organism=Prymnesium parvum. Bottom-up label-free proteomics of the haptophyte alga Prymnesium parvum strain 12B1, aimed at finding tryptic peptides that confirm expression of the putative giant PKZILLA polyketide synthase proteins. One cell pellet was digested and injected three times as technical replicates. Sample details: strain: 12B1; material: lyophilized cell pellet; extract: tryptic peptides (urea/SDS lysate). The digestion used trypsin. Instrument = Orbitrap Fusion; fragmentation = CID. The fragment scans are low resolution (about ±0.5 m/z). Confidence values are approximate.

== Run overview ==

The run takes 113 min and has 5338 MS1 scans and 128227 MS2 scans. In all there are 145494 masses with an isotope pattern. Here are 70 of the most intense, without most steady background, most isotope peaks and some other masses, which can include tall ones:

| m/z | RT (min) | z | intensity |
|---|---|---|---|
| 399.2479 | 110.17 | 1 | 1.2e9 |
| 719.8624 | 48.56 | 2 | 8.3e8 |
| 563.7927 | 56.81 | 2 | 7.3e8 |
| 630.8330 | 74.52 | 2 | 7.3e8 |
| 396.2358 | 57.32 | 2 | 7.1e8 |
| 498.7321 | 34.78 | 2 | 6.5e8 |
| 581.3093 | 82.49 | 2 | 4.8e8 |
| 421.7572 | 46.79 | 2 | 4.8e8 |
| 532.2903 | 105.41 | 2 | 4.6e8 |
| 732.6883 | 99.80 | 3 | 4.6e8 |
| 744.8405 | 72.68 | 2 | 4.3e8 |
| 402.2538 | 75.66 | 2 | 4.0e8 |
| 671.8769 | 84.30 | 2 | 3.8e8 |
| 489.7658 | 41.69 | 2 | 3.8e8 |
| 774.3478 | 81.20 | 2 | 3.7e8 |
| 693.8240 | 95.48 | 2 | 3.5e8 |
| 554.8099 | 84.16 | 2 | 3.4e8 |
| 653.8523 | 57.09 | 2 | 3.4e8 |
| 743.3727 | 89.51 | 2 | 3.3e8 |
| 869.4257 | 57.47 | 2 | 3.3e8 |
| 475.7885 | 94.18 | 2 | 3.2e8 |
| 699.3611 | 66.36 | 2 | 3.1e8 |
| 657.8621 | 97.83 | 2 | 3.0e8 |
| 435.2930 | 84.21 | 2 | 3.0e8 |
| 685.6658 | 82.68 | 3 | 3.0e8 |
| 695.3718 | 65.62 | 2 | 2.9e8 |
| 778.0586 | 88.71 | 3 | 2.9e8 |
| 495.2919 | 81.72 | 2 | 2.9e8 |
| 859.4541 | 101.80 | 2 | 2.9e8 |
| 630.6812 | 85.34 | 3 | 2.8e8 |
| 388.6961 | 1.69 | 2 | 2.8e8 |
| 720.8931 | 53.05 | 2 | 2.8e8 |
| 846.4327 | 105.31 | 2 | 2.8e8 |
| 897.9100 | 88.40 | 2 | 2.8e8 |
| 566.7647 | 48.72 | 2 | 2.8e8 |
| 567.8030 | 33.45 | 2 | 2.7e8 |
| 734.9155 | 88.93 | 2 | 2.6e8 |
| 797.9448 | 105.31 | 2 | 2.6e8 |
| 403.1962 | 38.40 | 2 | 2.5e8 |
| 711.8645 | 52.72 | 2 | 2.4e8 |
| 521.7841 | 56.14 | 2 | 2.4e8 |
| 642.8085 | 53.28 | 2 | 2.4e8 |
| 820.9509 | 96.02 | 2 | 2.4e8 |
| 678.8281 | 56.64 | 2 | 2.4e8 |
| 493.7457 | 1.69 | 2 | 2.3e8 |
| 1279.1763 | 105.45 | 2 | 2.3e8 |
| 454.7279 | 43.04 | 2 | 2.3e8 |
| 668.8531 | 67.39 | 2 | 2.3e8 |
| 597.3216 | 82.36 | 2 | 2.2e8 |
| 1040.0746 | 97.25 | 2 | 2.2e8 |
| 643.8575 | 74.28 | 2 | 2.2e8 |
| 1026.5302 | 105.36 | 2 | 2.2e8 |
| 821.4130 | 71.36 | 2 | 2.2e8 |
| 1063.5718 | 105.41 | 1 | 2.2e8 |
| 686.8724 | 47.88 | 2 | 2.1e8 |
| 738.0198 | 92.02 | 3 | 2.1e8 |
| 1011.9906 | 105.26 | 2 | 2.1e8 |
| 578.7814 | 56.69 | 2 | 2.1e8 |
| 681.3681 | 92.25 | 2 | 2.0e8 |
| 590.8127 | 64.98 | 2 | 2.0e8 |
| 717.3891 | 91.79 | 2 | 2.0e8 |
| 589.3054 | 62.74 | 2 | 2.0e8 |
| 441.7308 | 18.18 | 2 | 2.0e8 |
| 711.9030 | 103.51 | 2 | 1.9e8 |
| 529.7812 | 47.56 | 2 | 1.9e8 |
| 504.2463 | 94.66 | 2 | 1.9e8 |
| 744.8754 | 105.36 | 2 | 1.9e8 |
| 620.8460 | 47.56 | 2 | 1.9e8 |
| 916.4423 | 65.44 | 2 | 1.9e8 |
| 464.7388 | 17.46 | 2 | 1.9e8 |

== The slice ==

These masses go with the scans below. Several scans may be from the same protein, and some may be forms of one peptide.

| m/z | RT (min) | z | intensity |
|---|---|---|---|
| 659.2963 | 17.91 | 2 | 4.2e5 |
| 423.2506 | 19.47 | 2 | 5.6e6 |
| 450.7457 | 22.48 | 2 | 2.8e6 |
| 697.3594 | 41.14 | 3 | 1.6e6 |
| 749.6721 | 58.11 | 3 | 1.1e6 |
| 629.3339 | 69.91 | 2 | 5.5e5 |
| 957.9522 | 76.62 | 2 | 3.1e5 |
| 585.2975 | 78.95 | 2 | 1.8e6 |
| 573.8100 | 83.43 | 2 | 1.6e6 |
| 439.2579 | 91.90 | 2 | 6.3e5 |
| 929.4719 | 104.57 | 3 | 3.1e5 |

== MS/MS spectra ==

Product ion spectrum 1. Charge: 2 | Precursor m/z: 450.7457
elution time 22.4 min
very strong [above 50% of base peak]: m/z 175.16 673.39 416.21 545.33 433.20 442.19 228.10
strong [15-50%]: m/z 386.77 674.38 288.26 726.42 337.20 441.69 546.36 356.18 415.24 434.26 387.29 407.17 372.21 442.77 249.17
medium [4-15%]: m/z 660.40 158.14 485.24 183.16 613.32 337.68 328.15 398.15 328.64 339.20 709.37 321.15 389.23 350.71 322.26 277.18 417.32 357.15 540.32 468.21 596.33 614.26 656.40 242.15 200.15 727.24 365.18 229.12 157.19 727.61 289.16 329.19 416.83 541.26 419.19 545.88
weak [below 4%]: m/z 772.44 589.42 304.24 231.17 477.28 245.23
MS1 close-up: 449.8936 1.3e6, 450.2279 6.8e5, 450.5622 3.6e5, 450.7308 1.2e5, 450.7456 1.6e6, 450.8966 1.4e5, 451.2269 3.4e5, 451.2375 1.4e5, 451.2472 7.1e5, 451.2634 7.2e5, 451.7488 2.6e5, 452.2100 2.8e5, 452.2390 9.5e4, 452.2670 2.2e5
Ion assignments: 175.16: y1 | 673.39: y5 | 416.21: y3 | 545.33: y4 | 442.19: p-H2O²⁺ | 228.10: b3 | 386.77: y6²⁺ | 674.38: y5 iso1 | 288.26: y2 | 726.42: b7 | 337.20: y5²⁺ | 356.18: b4 | 415.24: y7²⁺ | 158.14: y1-NH3 | 485.24: b5 | 613.32: b6 | 339.20: b4-NH3 | 709.37: b7-NH3 | 357.15: b4 iso1 | 468.21: b5-NH3 | 596.33: b6-NH3 | 614.26: b6 iso1 | 656.40: y5-NH3 | 200.15: a3 | 727.24: b7 iso1 | 157.19: y1-H2O | 772.44: y6
Candidate: AGVQEQIR 0.99
Source protein: EF-hand domain-containing protein (AB1Y20_003369, A0AB34JBD5)

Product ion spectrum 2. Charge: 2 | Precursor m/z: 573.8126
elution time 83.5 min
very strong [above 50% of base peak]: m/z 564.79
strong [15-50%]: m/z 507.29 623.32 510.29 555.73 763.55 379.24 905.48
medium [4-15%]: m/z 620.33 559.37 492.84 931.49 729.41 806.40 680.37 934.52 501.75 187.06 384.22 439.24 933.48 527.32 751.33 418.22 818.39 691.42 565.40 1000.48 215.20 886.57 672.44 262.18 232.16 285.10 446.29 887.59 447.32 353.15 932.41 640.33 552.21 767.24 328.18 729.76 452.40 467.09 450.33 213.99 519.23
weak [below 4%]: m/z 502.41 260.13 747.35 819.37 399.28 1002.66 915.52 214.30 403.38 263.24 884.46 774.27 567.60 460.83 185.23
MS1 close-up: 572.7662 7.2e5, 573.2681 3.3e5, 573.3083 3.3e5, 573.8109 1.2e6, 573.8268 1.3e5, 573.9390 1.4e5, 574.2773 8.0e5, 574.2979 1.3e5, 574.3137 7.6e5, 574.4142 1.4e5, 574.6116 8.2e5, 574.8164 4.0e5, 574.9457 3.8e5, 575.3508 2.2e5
Ion assignments: 564.79: p-H2O²⁺ | 507.29: y5 | 623.32: b6-NH3 | 510.29: b5-NH3 | 379.24: y3 | 905.48: y9 | 620.33: y6 | 806.40: y8 | 680.37: b7-NH3 | 439.24: b4-NH3 | 527.32: b5 | 751.33: b8-NH3 | 691.42: y7 | 1000.48: y10-H2O | 215.20: y2-NH3 | 232.16: y2 | 640.33: b6 | 450.33: y4 | 915.52: b9
Candidate: QIVDAIGAFGR 0.99
Source protein: AP-4 complex subunit epsilon-1 C-terminal domain-containing protein (AB1Y20_015013, A0AB34JX75)

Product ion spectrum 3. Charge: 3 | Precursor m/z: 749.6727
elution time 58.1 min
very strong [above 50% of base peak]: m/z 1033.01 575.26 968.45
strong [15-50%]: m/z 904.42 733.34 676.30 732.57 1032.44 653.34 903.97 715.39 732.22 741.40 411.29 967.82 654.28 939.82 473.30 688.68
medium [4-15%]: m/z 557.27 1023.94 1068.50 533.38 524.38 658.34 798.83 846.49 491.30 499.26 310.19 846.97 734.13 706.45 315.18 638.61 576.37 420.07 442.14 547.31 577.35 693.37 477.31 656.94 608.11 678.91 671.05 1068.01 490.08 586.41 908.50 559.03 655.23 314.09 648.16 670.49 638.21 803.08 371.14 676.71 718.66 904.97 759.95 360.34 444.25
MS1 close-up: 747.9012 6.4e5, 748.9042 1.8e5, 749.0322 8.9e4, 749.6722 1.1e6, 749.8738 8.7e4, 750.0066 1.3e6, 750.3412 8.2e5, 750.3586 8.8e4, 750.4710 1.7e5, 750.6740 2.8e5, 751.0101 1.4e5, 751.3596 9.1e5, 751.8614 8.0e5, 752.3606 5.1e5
Ion assignments: 1032.44: y20²⁺ | 653.34: y5 | 967.82: y19²⁺ | 473.30: y4-NH3 | 688.68: y20³⁺ | 557.27: b6 | 638.61: y11²⁺ | 442.14: b5 | 490.08: y4 | 908.50: y8 | 314.09: b3 | 670.49: b14²⁺ | 371.14: b4
Candidate: LAEGADSSAAVHDDGVVYEADR 0.90
Source protein: Uncharacterized protein (AB1Y20_014574, A0AB34ICF1)

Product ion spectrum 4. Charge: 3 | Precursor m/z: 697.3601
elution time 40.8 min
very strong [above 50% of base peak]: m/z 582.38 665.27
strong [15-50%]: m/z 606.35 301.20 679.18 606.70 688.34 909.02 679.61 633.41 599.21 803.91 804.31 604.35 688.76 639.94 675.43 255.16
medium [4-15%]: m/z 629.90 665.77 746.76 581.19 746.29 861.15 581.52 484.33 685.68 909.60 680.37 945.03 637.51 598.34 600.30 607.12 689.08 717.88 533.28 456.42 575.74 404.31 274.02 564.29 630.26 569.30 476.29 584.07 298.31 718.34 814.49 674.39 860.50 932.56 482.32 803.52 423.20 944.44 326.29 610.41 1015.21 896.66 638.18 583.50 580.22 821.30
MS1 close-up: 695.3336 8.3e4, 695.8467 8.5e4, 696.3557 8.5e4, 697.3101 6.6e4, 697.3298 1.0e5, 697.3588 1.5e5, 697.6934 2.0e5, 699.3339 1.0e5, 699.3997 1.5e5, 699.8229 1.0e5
Ion assignments: none made
Candidate: no confident match

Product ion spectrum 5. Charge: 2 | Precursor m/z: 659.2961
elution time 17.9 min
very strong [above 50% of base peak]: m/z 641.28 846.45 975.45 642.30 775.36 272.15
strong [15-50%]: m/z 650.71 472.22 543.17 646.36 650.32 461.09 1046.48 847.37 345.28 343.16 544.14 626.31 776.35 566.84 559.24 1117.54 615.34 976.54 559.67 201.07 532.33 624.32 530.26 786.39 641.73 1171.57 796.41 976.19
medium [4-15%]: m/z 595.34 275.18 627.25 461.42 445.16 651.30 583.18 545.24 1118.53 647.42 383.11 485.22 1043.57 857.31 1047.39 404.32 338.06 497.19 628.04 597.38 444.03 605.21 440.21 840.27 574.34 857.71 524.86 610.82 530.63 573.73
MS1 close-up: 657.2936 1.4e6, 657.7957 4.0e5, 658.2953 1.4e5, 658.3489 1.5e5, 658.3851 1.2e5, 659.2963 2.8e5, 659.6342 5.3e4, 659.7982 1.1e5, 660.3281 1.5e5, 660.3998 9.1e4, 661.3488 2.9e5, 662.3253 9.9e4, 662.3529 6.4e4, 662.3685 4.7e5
Ion assignments: 846.45: y9 | 975.45: y10 | 775.36: y8 | 272.15: b3 | 650.71: p-H2O²⁺ | 472.22: b5 | 543.17: b6 | 646.36: y7 | 1046.48: y11 | 847.37: y9 iso1 | 343.16: b4 | 776.35: y8 iso1 | 559.24: y12²⁺ | 1117.54: y12 | 201.07: b2 | 532.33: y6 | 786.39: b8 | 1171.57: b13 | 275.18: y3 | 1118.53: y12 iso1 | 647.42: y7 iso1 | 1043.57: b11 | 857.31: b9 | 1047.39: y11 iso1 | 404.32: y4 | 840.27: b9-NH3
Candidate: AEAAEAENAGEGAK 0.99
Source protein: C2 domain-containing protein (AB1Y20_009104, A0AB34K182)

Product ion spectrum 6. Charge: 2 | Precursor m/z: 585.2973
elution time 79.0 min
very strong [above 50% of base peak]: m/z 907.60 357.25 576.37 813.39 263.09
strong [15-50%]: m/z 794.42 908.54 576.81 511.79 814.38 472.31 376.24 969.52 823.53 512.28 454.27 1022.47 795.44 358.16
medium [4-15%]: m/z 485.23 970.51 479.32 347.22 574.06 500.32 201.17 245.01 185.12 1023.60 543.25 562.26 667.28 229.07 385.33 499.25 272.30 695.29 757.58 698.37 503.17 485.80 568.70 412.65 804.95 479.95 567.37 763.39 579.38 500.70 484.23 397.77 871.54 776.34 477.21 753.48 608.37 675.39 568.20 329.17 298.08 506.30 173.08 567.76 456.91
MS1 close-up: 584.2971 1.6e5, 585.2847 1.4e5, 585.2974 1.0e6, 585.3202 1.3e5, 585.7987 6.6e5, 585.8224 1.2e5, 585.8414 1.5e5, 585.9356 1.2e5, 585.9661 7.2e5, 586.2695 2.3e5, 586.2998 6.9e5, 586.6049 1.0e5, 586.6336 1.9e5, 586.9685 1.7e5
Ion assignments: 907.60: b8 | 357.25: b3 | 576.37: p-H2O²⁺ | 813.39: y7 | 263.09: y2 | 794.42: b7 | 908.54: b8 iso1 | 511.79: b9²⁺ | 814.38: y7 iso1 | 376.24: y3 | 969.52: y8 | 454.27: b4 | 1022.47: b9 | 795.44: b7 iso1 | 485.23: y8²⁺ | 970.51: y8 iso1 | 201.17: b2 | 245.01: y2-H2O | 1023.60: b9 iso1 | 562.26: y4 | 698.37: y6-H2O | 776.34: b7-H2O | 608.37: b6 | 329.17: a3 | 173.08: a2
Candidate: SLRPPGWIDE 0.99
Source protein: EF-hand domain-containing protein (AB1Y20_003369, A0AB34JBD5)

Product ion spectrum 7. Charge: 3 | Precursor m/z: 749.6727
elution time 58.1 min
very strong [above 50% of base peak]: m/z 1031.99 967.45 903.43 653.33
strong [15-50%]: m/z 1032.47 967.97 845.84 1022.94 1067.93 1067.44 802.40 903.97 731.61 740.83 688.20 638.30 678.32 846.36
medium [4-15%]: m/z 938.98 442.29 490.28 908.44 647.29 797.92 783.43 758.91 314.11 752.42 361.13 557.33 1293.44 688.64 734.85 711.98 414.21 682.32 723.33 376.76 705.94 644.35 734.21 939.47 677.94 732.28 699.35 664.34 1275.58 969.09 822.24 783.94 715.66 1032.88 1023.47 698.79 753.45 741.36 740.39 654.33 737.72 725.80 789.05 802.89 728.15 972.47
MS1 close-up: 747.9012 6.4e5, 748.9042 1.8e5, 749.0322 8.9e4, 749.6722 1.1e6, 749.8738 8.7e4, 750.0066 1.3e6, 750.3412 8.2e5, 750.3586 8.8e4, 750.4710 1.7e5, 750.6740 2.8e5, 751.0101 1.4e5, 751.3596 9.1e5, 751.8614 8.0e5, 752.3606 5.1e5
The same precursor as scan 3 and at about the same time. The peaks in common include that scan's b6, y4, y5, y8, y11²⁺, y19²⁺, y20²⁺ and y20³⁺.
Ion assignments: 1031.99: y20²⁺ | 967.45: y19²⁺ | 903.43: y17²⁺ | 653.33: y5 | 845.84: y16²⁺ | 1067.93: y21²⁺ | 802.40: b9 or y15²⁺ | 688.20: y12²⁺ | 638.30: y11²⁺ | 938.98: y18²⁺ | 442.29: b5 | 490.28: y4 | 908.44: y8 | 797.92: b17²⁺ | 758.91: y14²⁺ | 314.11: b3 | 752.42: y6 | 361.13: y3 | 557.33: b6 | 688.64: y20³⁺ | 711.98: y21³⁺ | 723.33: y13²⁺ | 376.76: y6²⁺ | 644.35: b7 | 1275.58: y11 | 1023.47: y9 | 698.79: b15²⁺ | 753.45: y6 iso1 | 654.33: y5 iso1 | 789.05: b17-H2O²⁺ | 972.47: b11
Candidate: LAEGADSSAAVHDDGVVYEADR 0.99
Source protein: Uncharacterized protein (AB1Y20_014574, A0AB34ICF1)

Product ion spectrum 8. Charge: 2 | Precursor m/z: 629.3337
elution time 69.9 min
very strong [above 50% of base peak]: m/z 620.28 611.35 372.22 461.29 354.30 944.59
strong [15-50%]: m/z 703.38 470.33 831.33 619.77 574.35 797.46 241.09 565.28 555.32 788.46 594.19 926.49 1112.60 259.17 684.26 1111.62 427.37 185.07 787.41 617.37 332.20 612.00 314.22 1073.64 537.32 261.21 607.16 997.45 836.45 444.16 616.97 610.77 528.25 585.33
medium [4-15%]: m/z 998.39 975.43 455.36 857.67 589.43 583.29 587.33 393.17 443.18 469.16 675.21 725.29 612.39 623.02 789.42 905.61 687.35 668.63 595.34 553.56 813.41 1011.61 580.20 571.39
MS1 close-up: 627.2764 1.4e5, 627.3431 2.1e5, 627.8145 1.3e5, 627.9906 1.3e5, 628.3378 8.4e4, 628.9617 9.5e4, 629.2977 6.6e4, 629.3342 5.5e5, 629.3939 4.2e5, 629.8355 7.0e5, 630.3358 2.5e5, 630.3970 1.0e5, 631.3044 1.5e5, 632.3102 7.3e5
Ion assignments: 620.28: p-H2O²⁺ | 461.29: y4 | 944.59: y8 | 703.38: y6 | 831.33: y7 | 574.35: y5 | 797.46: b7 | 555.32: b5 | 926.49: b8 | 684.26: b6 | 1111.62: b10 | 427.37: b4 | 185.07: b2 | 332.20: y3 | 314.22: b3 | 1073.64: y9 | 537.32: b5-H2O or y9²⁺ | 261.21: y2 | 997.45: b9 | 813.41: y7-H2O
Candidate: ALELQEIEANK 0.99
Source protein: Pre-mRNA-splicing factor RBM22 (AB1Y20_009276, A0AB34K1M0)

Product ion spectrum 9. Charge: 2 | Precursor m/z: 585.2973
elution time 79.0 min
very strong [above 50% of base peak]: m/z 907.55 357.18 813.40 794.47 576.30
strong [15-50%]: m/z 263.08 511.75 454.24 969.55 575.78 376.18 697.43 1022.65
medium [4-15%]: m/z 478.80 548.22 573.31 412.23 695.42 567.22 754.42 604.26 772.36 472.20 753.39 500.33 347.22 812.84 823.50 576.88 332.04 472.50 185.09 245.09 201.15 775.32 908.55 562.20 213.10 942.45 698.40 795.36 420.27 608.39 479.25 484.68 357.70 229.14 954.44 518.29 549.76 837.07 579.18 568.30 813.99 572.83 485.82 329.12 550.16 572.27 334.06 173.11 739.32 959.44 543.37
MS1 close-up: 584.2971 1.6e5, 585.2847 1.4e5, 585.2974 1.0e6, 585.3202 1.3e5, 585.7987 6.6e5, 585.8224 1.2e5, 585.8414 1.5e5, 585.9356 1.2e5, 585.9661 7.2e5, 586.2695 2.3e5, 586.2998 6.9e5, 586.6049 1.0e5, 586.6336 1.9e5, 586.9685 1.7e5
Same precursor as scan 6 and at about the same time. Recurring here: that scan's b8, b9, b9²⁺, y2, y3, y4, y7 and y8.
Ion assignments: 907.55: b8 | 357.18: b3 | 813.40: y7 | 794.47: b7 | 576.30: p-H2O²⁺ | 263.08: y2 | 511.75: b9²⁺ | 454.24: b4 | 969.55: y8 | 376.18: y3 | 1022.65: b9 | 245.09: y2-H2O | 201.15: b2 | 908.55: b8 iso1 | 562.20: y4 | 608.39: b6 | 173.11: a2
Candidate: SLRPPGWIDE 0.99
Source protein: EF-hand domain-containing protein (AB1Y20_003369, A0AB34JBD5)

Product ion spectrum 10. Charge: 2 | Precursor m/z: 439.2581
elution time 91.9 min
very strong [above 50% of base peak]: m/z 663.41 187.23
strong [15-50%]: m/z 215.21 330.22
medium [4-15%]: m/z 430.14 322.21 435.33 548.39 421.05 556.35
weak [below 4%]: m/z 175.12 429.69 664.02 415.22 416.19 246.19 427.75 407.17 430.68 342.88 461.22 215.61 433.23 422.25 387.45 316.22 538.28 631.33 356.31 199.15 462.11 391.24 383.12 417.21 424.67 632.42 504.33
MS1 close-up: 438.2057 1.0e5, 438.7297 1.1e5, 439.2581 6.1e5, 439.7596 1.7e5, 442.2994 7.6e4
Ion assignments: 663.41: y5 | 187.23: a2 | 215.21: b2 | 330.22: b3 | 430.14: p-H2O²⁺ | 322.21: y2 | 435.33: y3 | 548.39: y4 | 556.35: b5 | 175.12: y1 | 415.22: a4
Candidate: TLDLLFR 0.99
Source protein: AP-4 complex subunit epsilon-1 C-terminal domain-containing protein (AB1Y20_015013, A0AB34JX75)

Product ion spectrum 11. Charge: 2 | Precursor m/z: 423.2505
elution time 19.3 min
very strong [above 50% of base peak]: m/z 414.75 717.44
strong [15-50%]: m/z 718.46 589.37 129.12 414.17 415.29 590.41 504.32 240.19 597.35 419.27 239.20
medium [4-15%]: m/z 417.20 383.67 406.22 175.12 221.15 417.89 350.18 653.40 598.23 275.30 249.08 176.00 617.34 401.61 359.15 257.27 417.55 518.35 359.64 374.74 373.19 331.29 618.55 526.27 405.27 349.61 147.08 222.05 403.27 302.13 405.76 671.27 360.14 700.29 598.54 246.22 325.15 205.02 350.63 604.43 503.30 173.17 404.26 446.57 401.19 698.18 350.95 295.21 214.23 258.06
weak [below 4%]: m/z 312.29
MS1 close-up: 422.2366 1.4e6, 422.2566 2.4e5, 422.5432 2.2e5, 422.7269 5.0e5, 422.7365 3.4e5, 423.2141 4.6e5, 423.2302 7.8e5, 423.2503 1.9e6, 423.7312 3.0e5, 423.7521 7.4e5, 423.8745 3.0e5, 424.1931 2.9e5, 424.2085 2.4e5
Ion assignments: none made
Candidate: no reliable match

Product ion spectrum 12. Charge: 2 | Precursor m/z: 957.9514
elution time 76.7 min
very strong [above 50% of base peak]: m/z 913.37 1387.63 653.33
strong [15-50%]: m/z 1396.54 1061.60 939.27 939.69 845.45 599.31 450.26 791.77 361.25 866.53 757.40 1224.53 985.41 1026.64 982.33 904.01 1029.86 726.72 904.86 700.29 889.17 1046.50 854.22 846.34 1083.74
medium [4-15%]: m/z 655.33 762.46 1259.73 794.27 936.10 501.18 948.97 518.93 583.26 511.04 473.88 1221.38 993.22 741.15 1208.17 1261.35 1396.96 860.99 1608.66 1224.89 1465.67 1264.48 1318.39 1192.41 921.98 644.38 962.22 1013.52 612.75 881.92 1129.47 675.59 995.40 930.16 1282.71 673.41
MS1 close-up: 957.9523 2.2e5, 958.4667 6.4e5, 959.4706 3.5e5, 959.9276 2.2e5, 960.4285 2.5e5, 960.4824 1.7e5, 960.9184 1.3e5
Ion assignments: 1387.63: y12 | 1061.60: y10 | 361.25: y3 | 1224.53: y11 | 982.33: b8 | 762.46: y7 | 948.97: p-H2O²⁺ | 612.75: y11²⁺
Candidate: EGDLIYYQGNSDAQLTK 0.85
Source protein: Fe-S metabolism associated domain-containing protein (AB1Y20_021568, A0AB34JMK2)

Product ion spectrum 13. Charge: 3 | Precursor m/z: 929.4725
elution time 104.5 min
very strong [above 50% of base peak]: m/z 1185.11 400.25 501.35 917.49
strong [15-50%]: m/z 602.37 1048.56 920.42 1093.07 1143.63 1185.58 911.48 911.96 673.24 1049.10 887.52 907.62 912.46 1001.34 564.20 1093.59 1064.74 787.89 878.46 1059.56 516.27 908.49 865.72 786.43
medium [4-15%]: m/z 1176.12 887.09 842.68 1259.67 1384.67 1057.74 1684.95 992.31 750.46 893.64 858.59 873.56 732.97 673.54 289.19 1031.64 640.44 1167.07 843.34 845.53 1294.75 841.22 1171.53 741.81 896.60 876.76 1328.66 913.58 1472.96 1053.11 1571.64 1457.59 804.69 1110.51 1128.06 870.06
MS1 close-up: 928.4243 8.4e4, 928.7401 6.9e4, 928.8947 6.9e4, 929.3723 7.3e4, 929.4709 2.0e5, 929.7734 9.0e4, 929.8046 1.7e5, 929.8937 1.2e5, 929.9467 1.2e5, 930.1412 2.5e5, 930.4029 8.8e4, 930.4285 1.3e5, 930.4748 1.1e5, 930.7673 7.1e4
Ion assignments: 1185.11: b27-H2O²⁺ | 400.25: y3 | 501.35: y4 | 602.37: y5 | 1048.56: b24-H2O²⁺ | 920.42: b21-H2O²⁺ | 1093.07: b25²⁺ | 1143.63: b26²⁺ | 673.24: y6 | 1001.34: b23²⁺ | 878.46: b20²⁺ | 516.27: y10²⁺ | 786.43: y7 | 1057.74: b24²⁺ | 1684.95: b19 | 992.31: b23-H2O²⁺ | 873.56: y8 | 1031.64: y10 | 843.34: b19²⁺ or a10 | 1294.75: y28²⁺ | 1571.64: b18
Candidate: TPASASPSATVESATAAAIATGSLATTPQR 0.90
Source protein: UDP-galactose transporter (AB1Y20_022607, A0AB34JIF7)

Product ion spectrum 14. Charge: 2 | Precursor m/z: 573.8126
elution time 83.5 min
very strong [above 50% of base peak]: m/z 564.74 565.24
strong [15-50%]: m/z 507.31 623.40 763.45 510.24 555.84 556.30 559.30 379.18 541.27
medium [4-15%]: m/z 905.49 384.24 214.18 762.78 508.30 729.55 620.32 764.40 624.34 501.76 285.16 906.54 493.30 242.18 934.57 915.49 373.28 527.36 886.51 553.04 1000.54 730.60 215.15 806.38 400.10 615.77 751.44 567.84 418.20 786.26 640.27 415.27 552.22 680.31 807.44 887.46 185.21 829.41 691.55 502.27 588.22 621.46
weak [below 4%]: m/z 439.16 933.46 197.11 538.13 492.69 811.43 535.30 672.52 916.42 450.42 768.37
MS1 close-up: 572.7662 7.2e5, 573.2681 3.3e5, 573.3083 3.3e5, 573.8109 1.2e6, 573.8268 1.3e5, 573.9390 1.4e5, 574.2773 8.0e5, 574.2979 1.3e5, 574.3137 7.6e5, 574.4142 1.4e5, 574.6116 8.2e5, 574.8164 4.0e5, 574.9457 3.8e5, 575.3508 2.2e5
Same precursor as scan 2 and at about the same time. Recurring here: scan 2's b5, b9, y3, y5, y6, y8 and y9.
Ion assignments: 564.74: p-H2O²⁺ | 507.31: y5 | 623.40: b6-NH3 | 510.24: b5-NH3 | 379.18: y3 | 905.49: y9 | 214.18: a2 or y2-H2O | 508.30: y5 iso1 | 620.32: y6 | 624.34: b6-NH3 iso1 | 906.54: y9 iso1 | 242.18: b2 | 915.49: b9 | 527.36: b5 | 1000.54: y10-H2O | 806.38: y8 | 751.44: b8-NH3 | 680.31: b7-NH3 | 621.46: y6 iso1 | 439.16: b4-NH3 | 916.42: b9 iso1 | 768.37: b8
Candidate: QIVDAIGAFGR 0.99
Source protein: AP-4 complex subunit epsilon-1 C-terminal domain-containing protein (AB1Y20_015013, A0AB34JX75)

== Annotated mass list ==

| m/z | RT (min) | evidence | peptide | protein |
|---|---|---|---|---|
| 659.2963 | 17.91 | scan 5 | AEAAEAENAGEGAK | C2 domain-containing protein (A0AB34K182) |
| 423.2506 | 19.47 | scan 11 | not assigned | - |
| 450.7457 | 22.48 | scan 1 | AGVQEQIR | EF-hand domain-containing protein (A0AB34JBD5) |
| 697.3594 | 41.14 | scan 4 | not assigned | - |
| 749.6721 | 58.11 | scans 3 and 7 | LAEGADSSAAVHDDGVVYEADR | Uncharacterized protein (A0AB34ICF1) |
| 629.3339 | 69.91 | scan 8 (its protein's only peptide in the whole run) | ALELQEIEANK | Pre-mRNA-splicing factor RBM22 (A0AB34K1M0) (rests on one peptide) |
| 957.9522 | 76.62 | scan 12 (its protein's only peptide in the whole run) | EGDLIYYQGNSDAQLTK | Fe-S metabolism associated domain-containing protein (A0AB34JMK2) (rests on one peptide) |
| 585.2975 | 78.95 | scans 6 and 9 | SLRPPGWIDE | EF-hand domain-containing protein (A0AB34JBD5) |
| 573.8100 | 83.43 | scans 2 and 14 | QIVDAIGAFGR | AP-4 complex subunit epsilon-1 C-terminal domain-containing protein (A0AB34JX75) |
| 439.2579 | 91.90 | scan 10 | TLDLLFR | AP-4 complex subunit epsilon-1 C-terminal domain-containing protein (A0AB34JX75) |
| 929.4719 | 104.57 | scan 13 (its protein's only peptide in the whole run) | TPASASPSATVESATAAAIATGSLATTPQR | UDP-galactose transporter (A0AB34JIF7) (rests on one peptide) |

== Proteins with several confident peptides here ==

- Scans 1, 6 and 9: 2 peptides of EF-hand domain-containing protein (AB1Y20_003369, A0AB34JBD5). These scans cover residues 165-172 and 237-246 of its 246 residues.
- Scans 2, 10 and 14: 2 peptides of AP-4 complex subunit epsilon-1 C-terminal domain-containing protein (AB1Y20_015013, A0AB34JX75). These scans cover residues 366-372 and 1129-1139 of its 1139 residues.